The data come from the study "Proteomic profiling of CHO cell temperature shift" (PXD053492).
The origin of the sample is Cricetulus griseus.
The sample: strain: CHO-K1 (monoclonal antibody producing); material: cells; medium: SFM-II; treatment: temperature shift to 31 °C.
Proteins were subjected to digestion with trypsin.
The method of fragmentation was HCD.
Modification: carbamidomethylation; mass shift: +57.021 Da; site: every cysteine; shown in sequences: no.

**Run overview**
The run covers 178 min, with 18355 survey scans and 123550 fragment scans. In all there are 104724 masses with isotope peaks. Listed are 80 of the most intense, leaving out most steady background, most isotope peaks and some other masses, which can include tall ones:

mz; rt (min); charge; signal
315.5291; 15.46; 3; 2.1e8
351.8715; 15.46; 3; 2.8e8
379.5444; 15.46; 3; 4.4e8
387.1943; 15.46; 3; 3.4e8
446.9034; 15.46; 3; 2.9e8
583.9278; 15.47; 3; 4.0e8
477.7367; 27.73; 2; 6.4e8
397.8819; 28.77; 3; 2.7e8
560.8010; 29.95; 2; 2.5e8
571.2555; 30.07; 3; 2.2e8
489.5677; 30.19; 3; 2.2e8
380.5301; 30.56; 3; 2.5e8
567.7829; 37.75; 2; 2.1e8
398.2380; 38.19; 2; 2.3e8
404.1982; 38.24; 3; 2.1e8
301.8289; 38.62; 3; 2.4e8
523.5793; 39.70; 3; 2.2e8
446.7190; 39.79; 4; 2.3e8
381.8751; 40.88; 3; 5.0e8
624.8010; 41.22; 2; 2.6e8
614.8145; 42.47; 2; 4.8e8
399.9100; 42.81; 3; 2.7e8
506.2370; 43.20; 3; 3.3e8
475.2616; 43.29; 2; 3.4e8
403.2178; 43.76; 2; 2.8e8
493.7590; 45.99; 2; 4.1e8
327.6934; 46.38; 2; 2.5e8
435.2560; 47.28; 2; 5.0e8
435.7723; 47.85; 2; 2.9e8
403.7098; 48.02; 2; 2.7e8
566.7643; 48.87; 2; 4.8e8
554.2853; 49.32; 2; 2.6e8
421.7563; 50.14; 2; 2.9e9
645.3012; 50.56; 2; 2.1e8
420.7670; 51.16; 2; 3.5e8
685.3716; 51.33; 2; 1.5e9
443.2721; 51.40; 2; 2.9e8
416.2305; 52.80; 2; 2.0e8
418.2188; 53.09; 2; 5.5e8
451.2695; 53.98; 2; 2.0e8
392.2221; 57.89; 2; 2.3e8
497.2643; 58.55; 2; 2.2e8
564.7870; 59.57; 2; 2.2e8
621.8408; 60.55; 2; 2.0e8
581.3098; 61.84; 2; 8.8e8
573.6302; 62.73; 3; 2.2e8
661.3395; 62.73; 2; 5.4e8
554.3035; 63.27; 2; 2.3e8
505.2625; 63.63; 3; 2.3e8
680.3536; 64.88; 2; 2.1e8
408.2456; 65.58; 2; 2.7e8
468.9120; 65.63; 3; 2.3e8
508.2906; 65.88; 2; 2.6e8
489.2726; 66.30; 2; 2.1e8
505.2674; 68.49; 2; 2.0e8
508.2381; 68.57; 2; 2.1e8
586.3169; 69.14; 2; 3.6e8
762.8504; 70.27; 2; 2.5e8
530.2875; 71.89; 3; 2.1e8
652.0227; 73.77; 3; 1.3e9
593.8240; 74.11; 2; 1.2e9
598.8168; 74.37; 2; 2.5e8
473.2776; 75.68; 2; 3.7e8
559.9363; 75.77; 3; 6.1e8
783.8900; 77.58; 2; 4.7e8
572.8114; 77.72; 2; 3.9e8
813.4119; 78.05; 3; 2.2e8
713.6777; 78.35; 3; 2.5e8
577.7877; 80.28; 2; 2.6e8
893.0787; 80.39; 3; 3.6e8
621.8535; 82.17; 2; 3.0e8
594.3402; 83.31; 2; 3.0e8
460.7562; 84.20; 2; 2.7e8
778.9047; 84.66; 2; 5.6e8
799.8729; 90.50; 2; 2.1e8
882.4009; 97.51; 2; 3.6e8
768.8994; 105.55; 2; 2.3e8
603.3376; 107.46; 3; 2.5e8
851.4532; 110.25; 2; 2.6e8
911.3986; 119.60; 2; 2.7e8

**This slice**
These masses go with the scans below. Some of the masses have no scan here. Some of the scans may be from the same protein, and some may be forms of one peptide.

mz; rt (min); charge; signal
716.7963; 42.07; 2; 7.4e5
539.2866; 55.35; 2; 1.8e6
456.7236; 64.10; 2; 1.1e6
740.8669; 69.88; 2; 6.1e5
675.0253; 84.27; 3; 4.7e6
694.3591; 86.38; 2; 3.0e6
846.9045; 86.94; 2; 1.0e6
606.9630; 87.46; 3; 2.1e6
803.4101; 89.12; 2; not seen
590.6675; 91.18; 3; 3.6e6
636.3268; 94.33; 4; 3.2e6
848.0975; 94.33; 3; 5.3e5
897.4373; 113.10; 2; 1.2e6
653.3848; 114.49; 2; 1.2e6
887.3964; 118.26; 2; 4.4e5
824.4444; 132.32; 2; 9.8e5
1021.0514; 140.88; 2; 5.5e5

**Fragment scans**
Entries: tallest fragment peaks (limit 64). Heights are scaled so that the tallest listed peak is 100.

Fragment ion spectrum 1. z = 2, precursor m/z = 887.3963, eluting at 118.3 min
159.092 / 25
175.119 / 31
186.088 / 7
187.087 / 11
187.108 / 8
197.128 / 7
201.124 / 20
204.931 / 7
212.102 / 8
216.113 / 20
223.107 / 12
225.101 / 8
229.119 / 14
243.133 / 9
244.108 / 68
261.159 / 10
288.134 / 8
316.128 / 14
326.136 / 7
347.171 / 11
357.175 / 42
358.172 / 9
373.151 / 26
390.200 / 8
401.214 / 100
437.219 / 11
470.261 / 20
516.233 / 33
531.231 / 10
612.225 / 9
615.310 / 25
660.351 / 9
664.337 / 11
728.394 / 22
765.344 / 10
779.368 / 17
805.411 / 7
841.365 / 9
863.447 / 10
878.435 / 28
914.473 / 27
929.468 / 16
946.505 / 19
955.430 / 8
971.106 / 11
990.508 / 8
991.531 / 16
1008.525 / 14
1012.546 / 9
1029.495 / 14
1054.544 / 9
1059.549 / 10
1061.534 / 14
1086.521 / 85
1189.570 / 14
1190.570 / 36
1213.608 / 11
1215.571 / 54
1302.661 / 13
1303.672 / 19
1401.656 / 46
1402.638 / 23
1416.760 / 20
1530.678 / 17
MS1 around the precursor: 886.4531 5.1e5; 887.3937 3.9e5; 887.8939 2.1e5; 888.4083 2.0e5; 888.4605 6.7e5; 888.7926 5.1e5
Top candidate: GWEWEGDWIVDPER (99%)
From: Myoferlin (Myof, A0A9J7JD84)
Ion assignments:
immonium W 159.092
y1 175.119
a2 216.113
b2 244.108
int WE-CO 288.134
int WE 316.128
b3 373.151
y3 401.214
y5 615.310
y6 728.394
y7 914.473
y8 1029.495
y9 1086.521
y10 1215.571
y12 1530.678
Probably mixed in: DLQLLEDGDLTVIGDR, 2+, precursor 886.45. Ions: b2 229.119, b3 357.175, b4 470.261, y11 1189.570, y12 1302.661

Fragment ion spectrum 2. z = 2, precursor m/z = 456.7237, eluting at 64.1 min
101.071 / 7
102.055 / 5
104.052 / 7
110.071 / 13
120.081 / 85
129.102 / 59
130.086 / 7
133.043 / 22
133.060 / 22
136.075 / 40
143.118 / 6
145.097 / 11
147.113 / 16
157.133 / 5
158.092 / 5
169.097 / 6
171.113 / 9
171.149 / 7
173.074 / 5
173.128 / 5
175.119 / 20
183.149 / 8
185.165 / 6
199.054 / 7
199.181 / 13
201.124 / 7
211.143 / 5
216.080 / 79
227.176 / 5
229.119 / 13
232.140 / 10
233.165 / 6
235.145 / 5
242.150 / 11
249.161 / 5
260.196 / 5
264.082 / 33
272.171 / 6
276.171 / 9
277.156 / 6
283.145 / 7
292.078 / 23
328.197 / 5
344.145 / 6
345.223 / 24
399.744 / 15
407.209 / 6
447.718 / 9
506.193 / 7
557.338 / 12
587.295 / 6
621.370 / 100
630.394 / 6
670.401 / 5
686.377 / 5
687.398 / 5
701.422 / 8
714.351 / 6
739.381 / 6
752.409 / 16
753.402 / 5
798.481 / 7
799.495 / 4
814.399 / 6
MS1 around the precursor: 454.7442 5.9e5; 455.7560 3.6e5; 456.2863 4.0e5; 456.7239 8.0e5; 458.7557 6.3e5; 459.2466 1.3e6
Top candidate: CMYLIGR (98%)
From: Unconventional myosin-Ie isoform X2 (Myo1e, A0A9J7GXG6)
Ion assignments:
immonium M 104.052
a1 133.043
immonium Y 136.075
y1-NH3 158.092
y1 175.119
y2 232.140
a2 264.082
b2 292.078
y3-NH3 328.197
y3 345.223
precursor-H2O²⁺ 447.718
y5 621.370
y6 752.409

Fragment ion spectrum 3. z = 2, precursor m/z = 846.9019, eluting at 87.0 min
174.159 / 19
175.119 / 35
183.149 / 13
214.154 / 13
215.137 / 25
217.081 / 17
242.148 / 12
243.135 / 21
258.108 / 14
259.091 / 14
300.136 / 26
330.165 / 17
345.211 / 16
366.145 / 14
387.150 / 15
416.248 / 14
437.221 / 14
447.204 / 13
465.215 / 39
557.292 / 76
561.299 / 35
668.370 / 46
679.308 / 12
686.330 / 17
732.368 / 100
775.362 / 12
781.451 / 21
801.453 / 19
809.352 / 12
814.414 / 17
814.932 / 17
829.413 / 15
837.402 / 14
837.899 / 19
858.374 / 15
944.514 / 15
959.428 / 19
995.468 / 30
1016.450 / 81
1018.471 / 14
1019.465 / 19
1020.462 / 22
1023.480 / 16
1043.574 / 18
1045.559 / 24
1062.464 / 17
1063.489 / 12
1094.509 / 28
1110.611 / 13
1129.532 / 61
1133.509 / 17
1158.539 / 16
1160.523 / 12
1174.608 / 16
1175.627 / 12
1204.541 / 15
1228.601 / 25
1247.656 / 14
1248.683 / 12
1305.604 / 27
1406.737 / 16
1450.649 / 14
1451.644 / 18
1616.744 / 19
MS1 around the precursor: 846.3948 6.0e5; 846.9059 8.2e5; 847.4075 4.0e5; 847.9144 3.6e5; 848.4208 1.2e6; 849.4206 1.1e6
Top candidate: VSMFVLGTGDEPPSEK (90%)
From: Myoferlin (Myof, A0A9J7JD84)
Ion assignments:
b3-H2O 300.136
int SMF 366.145
a4 437.221
b4-H2O 447.204
b4 465.215
y5 557.292
y6 686.330
precursor-H2O²⁺ 837.899
y8 858.374
y9 959.428
y10 1016.450
y11 1129.532
y12 1228.601

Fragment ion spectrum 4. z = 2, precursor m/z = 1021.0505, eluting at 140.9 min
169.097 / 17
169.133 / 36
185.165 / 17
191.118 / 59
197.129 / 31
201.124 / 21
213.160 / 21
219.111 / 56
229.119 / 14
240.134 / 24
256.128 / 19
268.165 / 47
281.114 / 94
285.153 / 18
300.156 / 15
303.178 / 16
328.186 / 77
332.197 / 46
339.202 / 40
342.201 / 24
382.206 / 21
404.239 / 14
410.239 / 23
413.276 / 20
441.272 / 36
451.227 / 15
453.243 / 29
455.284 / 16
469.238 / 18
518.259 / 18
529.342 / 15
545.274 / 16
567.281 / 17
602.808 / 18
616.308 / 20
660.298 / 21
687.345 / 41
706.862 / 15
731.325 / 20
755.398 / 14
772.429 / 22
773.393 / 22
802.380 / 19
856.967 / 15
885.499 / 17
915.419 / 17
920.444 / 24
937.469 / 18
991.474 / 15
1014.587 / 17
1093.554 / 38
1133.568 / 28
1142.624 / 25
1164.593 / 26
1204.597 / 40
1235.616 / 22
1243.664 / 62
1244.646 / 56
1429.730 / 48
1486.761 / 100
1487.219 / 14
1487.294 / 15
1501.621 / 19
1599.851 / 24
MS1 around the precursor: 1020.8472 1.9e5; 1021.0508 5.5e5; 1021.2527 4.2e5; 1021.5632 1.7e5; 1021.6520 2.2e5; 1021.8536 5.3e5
Top candidate: LVDLLGWTQELQDLIQR with an M+1 precursor (90%)
From: NAD-dependent protein deacetylase sirtuin-3, mitochondrial isoform X2 (Sirt3, A0A9J7JE69)
Ion assignments:
a2 185.165
b2 213.160
y2 303.178
b3 328.186
int DLL 342.201
a4 413.276
b4 441.272
y4 529.342
y11-NH3²⁺ 706.862
y6-NH3 755.398
y6 772.429
y14²⁺ 856.967
y7 885.499
y9 1142.624
y10 1243.664
y11 1429.730
y12 1486.761
y13 1599.851

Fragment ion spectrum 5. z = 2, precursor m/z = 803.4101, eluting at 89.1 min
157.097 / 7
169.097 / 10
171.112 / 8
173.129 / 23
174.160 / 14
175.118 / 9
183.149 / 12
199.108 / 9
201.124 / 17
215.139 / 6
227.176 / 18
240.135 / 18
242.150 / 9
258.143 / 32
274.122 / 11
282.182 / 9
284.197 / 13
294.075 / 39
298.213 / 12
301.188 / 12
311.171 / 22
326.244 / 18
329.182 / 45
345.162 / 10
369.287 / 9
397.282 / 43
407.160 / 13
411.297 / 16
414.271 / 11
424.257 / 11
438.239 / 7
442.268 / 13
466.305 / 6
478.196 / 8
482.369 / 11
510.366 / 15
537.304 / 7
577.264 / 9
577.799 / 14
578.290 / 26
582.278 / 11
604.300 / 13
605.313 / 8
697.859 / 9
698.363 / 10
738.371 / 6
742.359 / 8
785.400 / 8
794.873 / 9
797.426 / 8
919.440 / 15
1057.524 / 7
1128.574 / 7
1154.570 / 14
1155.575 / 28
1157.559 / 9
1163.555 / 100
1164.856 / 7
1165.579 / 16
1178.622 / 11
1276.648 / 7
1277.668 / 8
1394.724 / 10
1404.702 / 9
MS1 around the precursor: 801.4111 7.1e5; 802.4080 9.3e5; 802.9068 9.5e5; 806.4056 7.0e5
Top candidate: SLGALPFSVESGSPEK with an M+1 precursor (90%)
From: Condensin-2 complex subunit D3 (Ncapd3, A0A9J7FXK2)
Ion assignments:
a2 173.129
b2 201.124
b3-H2O 240.135
int LGA 242.150
b3 258.143
int ALP 282.182
a4 301.188
b4-H2O 311.171
b4 329.182
a5 414.271
b5-H2O 424.257
b5 442.268
y11²⁺ 582.278
y6 604.300
y9 919.440
y11 1163.555
y12 1276.648
y14 1404.702

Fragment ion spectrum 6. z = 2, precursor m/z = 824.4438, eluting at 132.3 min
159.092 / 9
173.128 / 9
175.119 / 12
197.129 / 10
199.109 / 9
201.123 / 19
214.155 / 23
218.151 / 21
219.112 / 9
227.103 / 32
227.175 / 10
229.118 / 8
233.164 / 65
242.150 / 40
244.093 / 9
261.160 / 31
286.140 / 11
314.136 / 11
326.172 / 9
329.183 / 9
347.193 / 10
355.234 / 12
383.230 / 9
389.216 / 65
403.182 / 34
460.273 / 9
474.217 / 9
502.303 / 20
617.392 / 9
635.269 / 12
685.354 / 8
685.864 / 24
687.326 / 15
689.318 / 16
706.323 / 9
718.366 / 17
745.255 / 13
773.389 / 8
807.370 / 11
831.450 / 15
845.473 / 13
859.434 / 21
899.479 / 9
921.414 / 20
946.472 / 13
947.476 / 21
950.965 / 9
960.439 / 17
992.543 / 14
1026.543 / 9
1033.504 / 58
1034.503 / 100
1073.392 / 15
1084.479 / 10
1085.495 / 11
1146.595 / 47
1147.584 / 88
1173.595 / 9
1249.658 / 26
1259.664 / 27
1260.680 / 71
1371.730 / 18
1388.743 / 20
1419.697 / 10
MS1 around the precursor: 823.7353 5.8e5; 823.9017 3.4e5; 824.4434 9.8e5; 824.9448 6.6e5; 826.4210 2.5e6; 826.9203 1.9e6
Top candidate: FLQLLSDLEELEAK (99%)
From: Vacuolar ATPase assembly protein VMA22 (Ccdc115, G3HXE0)
Ion assignments:
y2-NH3 201.123
y2 218.151
a2 233.164
b2 261.160
y3-H2O 329.183
y3 347.193
int LQL 355.234
b3 389.216
y4 460.273
b4 502.303
y12-H2O²⁺ 685.354
y12-NH3²⁺ 685.864
y6 718.366
y7 831.450
y8 946.472
y9 1033.504
y10 1146.595
y11 1259.664

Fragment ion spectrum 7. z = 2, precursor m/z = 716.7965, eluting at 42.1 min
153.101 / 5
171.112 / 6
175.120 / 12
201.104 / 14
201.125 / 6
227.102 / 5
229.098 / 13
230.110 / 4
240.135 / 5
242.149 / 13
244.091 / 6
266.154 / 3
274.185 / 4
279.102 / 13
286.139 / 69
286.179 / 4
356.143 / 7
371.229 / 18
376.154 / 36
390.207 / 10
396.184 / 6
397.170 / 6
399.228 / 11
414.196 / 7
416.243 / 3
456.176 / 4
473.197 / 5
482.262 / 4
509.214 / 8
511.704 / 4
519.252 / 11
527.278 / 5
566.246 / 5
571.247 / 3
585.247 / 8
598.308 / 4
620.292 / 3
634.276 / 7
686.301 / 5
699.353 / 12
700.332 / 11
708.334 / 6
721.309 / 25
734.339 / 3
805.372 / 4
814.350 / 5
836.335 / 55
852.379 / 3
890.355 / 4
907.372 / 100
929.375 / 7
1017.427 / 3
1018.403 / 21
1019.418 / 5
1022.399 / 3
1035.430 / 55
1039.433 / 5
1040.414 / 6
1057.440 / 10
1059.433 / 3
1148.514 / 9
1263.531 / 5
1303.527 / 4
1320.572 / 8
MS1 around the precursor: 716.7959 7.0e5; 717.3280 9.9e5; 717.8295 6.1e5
Top candidate: PEETQTQDQPME (99%)
From: Heat shock protein HSP 90-alpha (HSP90AA1, P46633)
Ion assignments:
b2 227.102
y2 279.102
b3 356.143
y3 376.154
b5 585.247
b6 686.301
b7 814.350
b8 929.375
b9-H2O 1039.433
b9-NH3 1040.414
b9 1057.440
y9-H2O 1059.433

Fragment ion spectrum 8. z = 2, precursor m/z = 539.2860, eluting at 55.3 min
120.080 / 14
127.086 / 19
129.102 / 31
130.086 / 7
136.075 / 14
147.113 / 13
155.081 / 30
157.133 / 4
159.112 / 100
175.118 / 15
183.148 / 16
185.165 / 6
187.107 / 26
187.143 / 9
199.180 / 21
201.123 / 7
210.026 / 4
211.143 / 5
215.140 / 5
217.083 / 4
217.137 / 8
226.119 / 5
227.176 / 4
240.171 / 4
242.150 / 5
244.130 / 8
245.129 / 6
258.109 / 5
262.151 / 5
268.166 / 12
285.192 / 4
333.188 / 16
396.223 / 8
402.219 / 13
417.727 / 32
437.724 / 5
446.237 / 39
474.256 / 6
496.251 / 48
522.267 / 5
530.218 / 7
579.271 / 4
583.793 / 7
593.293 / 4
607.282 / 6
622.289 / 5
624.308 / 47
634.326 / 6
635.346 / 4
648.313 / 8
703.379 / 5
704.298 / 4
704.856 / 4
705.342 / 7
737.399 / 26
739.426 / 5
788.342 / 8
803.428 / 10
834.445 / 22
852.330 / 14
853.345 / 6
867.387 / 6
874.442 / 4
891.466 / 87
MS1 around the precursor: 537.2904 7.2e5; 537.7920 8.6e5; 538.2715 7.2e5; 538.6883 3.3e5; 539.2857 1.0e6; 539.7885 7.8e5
Top candidate: SVGPLQYASR (99%)
From: Vacuolar ATPase assembly protein VMA22 (Ccdc115, G3HXE0)
Ion assignments:
int GP-CO 127.086
immonium Y 136.075
int GP 155.081
a2 159.112
y1 175.118
int PL-CO 183.148
b2 187.107
int PL 211.143
b3-H2O 226.119
int LQ 242.150
b3 244.130
y2 262.151
int GPL 268.166
y3 333.188
int GPLQ 396.223
y7²⁺ 417.727
y8-NH3²⁺ 437.724
y8²⁺ 446.237
y4 496.251
y5-NH3 607.282
y5 624.308
y6 737.399
y7 834.445
y8-NH3 874.442
y8 891.466

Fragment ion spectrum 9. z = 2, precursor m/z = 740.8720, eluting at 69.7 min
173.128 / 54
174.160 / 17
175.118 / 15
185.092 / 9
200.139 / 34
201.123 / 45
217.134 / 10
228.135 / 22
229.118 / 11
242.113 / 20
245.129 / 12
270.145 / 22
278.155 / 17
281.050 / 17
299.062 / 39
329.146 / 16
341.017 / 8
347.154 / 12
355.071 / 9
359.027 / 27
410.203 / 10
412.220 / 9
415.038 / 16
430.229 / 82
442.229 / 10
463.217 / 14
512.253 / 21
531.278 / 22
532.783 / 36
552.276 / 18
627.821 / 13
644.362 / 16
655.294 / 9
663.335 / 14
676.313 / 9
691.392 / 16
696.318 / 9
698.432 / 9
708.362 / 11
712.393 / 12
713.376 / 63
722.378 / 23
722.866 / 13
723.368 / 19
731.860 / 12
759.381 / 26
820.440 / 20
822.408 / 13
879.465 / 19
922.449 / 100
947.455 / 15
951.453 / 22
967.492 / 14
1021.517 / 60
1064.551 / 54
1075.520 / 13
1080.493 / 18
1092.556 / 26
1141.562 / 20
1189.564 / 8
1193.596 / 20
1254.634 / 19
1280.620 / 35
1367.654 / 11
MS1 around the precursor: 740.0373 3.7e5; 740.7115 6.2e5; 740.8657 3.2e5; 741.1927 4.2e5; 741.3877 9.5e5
Top candidate: LSSTAVYDLTPGEK (90%)
From: Bromodomain adjacent to zinc finger domain protein 1A (H671_5g14938, A0A061I383)
Ion assignments:
a2 173.128
b2 201.123
int DL 229.118
b3-H2O 270.145
int SSTA 347.154
y4-H2O 412.220
y4 430.229
b5-H2O 442.229
y5 531.278
y6 644.362
b7 722.378
y7 759.381
y8 922.449
y9 1021.517
y10-NH3 1075.520
y10 1092.556
y11 1193.596
y12 1280.620
y13 1367.654

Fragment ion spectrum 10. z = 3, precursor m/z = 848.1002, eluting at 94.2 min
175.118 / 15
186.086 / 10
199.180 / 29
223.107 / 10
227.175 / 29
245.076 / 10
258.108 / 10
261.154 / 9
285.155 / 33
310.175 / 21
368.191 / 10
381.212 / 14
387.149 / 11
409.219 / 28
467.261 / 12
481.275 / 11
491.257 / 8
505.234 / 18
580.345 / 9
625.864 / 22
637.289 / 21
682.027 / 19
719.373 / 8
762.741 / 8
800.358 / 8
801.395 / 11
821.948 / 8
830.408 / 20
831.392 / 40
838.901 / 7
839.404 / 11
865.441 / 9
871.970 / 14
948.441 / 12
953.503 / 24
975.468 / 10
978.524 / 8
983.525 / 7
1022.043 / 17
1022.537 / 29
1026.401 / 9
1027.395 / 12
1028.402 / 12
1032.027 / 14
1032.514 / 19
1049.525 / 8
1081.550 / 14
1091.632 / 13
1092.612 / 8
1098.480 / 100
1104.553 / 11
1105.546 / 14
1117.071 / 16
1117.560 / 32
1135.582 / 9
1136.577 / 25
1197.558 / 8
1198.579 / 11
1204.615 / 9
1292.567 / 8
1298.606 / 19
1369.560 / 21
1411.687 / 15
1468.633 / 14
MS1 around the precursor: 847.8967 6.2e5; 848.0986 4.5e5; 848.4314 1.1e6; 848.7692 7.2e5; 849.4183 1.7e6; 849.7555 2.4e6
Top candidate: AADELHYTYLDTFGRPVIVAYK (99%)
From: Dolichyl-diphosphooligosaccharide--protein glycosyltransferase subunit 1 (Rpn1, G3HID0)
Ion assignments:
b3 258.108
y2 310.175
y3 381.212
b4 387.149
y11²⁺ 625.864
b6 637.289
b7 800.358
y15²⁺ 871.970
y16²⁺ 953.503
b17²⁺ 975.468
y17²⁺ 1022.043
y17²⁺ iso1 1022.537
b18²⁺ 1032.027
b19²⁺ 1081.550
b20²⁺ 1117.071
b21²⁺ 1198.579
b11 1292.567

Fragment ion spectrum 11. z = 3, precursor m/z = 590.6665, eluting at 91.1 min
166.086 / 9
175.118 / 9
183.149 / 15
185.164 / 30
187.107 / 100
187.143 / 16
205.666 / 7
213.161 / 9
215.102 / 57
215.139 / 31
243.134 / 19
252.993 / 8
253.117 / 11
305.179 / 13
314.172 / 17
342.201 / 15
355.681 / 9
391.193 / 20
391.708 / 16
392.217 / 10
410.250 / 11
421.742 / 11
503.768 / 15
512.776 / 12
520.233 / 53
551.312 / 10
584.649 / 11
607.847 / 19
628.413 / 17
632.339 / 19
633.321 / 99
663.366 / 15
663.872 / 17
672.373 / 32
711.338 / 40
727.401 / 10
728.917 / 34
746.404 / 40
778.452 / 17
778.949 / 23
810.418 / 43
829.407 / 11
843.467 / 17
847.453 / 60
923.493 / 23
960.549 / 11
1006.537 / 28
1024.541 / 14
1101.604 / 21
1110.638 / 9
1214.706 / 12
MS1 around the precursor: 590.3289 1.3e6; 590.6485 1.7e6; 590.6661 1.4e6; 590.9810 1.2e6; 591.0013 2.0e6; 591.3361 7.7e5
Top candidate: DVVIEIEDTKPLLASK (90%)
From: Myoferlin (Myof, A0A9J7JD84)
Ion assignments:
a2 187.107
b2 215.102
y3 305.179
b3 314.172
int VIE 342.201
y10²⁺ 551.312
y11²⁺ 607.847
y6 628.413
y12-H2O²⁺ 663.366
y12-NH3²⁺ 663.872
y12²⁺ 672.373
y13²⁺ 728.917
y14²⁺ 778.452
y14²⁺ iso1 778.949
y10 1101.604
y11 1214.706
Probably mixed in: GPVREGDVLTLLESER, 3+, precursor 590.64. Ions: y1 175.118, y3 391.193, b4 410.250, y4 520.233, y5 633.321, b7 711.338, y6 746.404, y7 847.453, b9 923.493, b10 1024.541

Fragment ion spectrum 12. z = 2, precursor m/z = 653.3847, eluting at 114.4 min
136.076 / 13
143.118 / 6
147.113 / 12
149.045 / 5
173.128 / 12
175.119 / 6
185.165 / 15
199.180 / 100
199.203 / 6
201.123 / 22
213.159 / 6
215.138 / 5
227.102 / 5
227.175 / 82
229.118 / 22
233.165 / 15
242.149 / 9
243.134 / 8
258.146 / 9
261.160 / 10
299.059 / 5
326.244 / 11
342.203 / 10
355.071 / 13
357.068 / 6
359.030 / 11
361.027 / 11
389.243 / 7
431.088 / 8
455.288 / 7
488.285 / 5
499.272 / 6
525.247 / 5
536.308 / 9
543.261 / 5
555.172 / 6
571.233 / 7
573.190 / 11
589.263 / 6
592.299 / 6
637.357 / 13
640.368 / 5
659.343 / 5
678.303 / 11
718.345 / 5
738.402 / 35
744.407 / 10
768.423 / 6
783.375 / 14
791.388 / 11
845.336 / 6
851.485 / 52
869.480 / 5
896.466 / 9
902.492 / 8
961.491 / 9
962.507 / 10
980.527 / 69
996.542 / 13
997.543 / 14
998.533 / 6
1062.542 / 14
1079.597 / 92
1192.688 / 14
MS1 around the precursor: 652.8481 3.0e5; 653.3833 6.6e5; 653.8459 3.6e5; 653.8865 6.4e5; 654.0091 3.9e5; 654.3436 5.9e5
Top candidate: ILVELTTFLEK (99%)
From: Myoferlin (Myof, A0A9J7JD84)
Ion assignments:
y1 147.113
int LV-CO 185.165
a2 199.180
int VE-CO 201.123
int LV 213.159
int LT 215.138
b2 227.175
int VE 229.118
int FL-CO 233.165
int EL 243.134
y2-H2O 258.146
int FL 261.160
b3 326.244
int LVE 342.203
y3 389.243
b4 455.288
y4 536.308
y5 637.357
y6 738.402
y7 851.485
y8-H2O 962.507
y8 980.527
y9 1079.597
y10 1192.688
Probably mixed in: LQLELDSVTGLLNQSDSK, 3+, precursor 654.01. Ions: b2 242.149, y6 678.303, y7 791.388, y9 961.491, y10 1062.542

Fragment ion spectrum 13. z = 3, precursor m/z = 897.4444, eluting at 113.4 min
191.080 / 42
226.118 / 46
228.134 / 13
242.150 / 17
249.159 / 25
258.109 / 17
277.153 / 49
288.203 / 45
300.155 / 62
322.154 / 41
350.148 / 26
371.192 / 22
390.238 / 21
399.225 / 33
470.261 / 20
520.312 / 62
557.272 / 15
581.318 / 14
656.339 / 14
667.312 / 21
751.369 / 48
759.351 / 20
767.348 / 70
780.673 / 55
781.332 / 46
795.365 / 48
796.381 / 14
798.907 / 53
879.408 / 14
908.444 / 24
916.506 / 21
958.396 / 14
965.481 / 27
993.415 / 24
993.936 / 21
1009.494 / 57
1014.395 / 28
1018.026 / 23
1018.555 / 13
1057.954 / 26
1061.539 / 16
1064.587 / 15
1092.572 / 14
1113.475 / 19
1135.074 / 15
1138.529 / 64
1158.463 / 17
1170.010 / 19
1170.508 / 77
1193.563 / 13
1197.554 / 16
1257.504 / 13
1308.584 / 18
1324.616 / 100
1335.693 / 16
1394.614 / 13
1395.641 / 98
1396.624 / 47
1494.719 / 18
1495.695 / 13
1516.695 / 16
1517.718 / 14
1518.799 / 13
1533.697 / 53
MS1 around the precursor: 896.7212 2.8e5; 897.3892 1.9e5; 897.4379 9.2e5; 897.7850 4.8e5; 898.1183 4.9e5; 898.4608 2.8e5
Top candidate: IYIVQGLELQPQDNNGLCDPYIK (90%)
From: Myoferlin (Myof, A0A9J7JD84)
Ion assignments:
a2 249.159
b2 277.153
int ELQ 371.192
b3 390.238
y4 520.312
y13²⁺ 767.348
y6 795.365
y15-NH3²⁺ 879.408
y7 908.444
b8 916.506
y8 965.481
y10 1193.563
y11 1308.584
y13-NH3 1516.695
y13 1533.697
Probably mixed in: AVEVAWETLQEEFSR, 2+, precursor 897.43. Ions: b3 300.155, b4 399.225, b5 470.261, b6 656.339, y8 1009.494, y9 1138.529, y10 1324.616, y11 1395.641, y12 1494.719

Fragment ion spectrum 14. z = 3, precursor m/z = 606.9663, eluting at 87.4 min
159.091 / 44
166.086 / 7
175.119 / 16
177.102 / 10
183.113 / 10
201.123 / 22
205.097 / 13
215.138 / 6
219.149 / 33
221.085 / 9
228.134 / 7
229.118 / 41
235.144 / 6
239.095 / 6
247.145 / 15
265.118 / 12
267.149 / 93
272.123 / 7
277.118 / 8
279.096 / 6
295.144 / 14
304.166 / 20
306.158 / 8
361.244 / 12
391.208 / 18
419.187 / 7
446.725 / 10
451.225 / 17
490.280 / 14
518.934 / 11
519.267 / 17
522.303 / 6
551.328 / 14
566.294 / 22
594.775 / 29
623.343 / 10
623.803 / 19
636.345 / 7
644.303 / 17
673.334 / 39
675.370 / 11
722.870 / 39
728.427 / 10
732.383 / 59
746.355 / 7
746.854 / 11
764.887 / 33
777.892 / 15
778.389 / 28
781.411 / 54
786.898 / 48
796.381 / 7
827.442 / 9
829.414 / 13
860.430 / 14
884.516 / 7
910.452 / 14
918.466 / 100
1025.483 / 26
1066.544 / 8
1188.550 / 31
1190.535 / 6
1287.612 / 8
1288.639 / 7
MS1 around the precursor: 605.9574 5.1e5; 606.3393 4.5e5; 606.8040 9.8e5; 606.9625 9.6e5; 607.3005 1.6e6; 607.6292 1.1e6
Top candidate: IDVGFVYDEPGHAIMR (99%)
From: Myoferlin (Myof, A0A9J7JD84)
Ion assignments:
y1 175.119
a2 201.123
b2 229.118
int DVG 272.123
int VGF 304.166
y2 306.158
y7²⁺ 391.208
y8-H2O²⁺ 446.725
y4 490.280
y10²⁺ 594.775
y11²⁺ 644.303
y13²⁺ 746.355
y13²⁺ iso1 746.854
y7 781.411
y8 910.452
y9 1025.483
y10 1188.550
y11 1287.612

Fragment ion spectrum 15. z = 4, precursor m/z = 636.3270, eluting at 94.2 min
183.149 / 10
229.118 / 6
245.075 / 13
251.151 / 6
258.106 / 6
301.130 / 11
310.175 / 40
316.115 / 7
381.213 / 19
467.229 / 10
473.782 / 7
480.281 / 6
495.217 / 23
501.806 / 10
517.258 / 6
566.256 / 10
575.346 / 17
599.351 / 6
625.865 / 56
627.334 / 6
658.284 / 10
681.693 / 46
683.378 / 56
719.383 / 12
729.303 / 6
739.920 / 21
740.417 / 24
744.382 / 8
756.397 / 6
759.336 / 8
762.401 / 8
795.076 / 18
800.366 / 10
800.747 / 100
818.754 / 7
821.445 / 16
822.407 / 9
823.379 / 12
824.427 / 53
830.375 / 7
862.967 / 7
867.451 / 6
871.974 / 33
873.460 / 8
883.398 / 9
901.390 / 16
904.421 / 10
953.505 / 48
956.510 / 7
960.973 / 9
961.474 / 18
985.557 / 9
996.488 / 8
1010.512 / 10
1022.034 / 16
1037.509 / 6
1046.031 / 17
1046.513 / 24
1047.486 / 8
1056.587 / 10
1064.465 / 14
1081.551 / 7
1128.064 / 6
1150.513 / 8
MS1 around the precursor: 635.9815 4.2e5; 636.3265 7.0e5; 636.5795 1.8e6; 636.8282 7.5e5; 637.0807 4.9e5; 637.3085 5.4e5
The same neutral mass as scan 10, in a different charge state and at about the same time. The peaks in common include scan 10's b3, b19²⁺, y2, y3, y11²⁺, y15²⁺, y16²⁺ and y17²⁺.
Top candidate: AADELHYTYLDTFGRPVIVAYK (99%)
From: Dolichyl-diphosphooligosaccharide--protein glycosyltransferase subunit 1 (Rpn1, G3HID0)
Ion assignments:
int LD 229.118
int DE 245.075
int LH 251.151
b3 258.106
int HY 301.130
y2 310.175
int ADE 316.115
y3 381.213
y4 480.281
int DELH 495.217
y9²⁺ 501.806
y10²⁺ 575.346
y11²⁺ 625.865
y17³⁺ 681.693
y12²⁺ 683.378
y18³⁺ 719.383
y13²⁺ 739.920
y13²⁺ iso1 740.417
y19³⁺ 762.401
y20³⁺ 800.747
y14²⁺ 821.445
y21³⁺ 824.427
y15-H2O²⁺ 862.967
y15²⁺ 871.974
b8-H2O 883.398
y16²⁺ 953.505
y17²⁺ 1022.034
b9 1064.465
b19²⁺ 1081.551

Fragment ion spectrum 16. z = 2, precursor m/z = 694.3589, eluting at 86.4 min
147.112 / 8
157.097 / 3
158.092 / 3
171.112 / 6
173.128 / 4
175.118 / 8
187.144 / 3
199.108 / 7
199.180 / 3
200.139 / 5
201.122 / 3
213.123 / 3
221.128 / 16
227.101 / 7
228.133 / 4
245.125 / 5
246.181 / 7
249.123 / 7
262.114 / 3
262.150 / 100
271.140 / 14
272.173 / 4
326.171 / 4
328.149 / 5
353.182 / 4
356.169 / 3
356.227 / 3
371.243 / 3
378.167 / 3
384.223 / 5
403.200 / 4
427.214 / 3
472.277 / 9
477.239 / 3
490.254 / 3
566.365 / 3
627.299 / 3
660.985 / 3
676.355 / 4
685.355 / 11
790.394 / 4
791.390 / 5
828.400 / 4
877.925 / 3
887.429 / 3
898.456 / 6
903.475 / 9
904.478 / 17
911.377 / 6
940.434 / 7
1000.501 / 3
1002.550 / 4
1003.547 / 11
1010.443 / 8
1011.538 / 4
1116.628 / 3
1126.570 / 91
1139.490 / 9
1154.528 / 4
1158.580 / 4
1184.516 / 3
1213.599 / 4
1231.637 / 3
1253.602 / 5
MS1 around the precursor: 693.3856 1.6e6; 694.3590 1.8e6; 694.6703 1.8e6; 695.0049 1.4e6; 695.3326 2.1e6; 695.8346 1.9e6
Top candidate: [+42.0106]-AVSALREELDSR (90%)
From: Vacuolar ATPase assembly protein VMA22 (Ccdc115, G3HXE0)
Ion assignments:
y1-NH3 158.092
y1 175.118
b2 213.123
y2-NH3 245.125
y2 262.150
b4-H2O 353.182
y4 490.254
precursor-H2O²⁺ 685.355
y7-NH3 887.429
b8 898.456
y8-NH3 1000.501
b9 1011.538
b10 1126.570
y10-NH3 1158.580
b11 1213.599
Probably mixed in: GVNLVLNSLAEEK, 2+, precursor 693.38. Ions: y1 147.112, b2 157.097, b3 271.140, b4 384.223, y7 790.394, y8 903.475

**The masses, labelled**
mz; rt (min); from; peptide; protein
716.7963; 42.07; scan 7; PEETQTQDQPME; HSP90AA1
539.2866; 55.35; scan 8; SVGPLQYASR; Ccdc115
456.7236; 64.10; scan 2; CMYLIGR; Myo1e
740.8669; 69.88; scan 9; LSSTAVYDLTPGEK; Bromodomain adjacent to zinc finger domain protein 1A (A0A061I383)
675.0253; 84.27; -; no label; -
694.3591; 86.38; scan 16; [+42.0106]-AVSALREELDSR; Ccdc115
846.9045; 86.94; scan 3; VSMFVLGTGDEPPSEK; Myof
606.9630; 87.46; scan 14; IDVGFVYDEPGHAIMR; Myof
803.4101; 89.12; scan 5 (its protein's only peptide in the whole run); SLGALPFSVESGSPEK with an M+1 precursor; Ncapd3 (rests on one peptide)
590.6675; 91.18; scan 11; DVVIEIEDTKPLLASK; Myof
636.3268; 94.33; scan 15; AADELHYTYLDTFGRPVIVAYK; Rpn1
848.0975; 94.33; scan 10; AADELHYTYLDTFGRPVIVAYK; Rpn1
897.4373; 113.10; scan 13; IYIVQGLELQPQDNNGLCDPYIK; Myof
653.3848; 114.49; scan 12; ILVELTTFLEK; Myof
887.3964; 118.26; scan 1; GWEWEGDWIVDPER; Myof
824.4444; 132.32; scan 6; FLQLLSDLEELEAK; Ccdc115
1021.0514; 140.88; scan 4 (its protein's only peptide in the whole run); LVDLLGWTQELQDLIQR with an M+1 precursor; Sirt3 (rests on one peptide)

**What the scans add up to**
- Scans 1, 3, 11, 12, 13 and 14: 6 peptides of Myoferlin (Myof, A0A9J7JD84). These scans cover residues 282-297, 318-333, 537-547, 904-917, 1427-1442 and 1576-1598 of its 2080 residues.
- Scans 6, 8 and 16: 3 peptides of Vacuolar ATPase assembly protein VMA22 (Ccdc115, G3HXE0). These scans cover residues 2-27 and 53-62 of its 180 residues.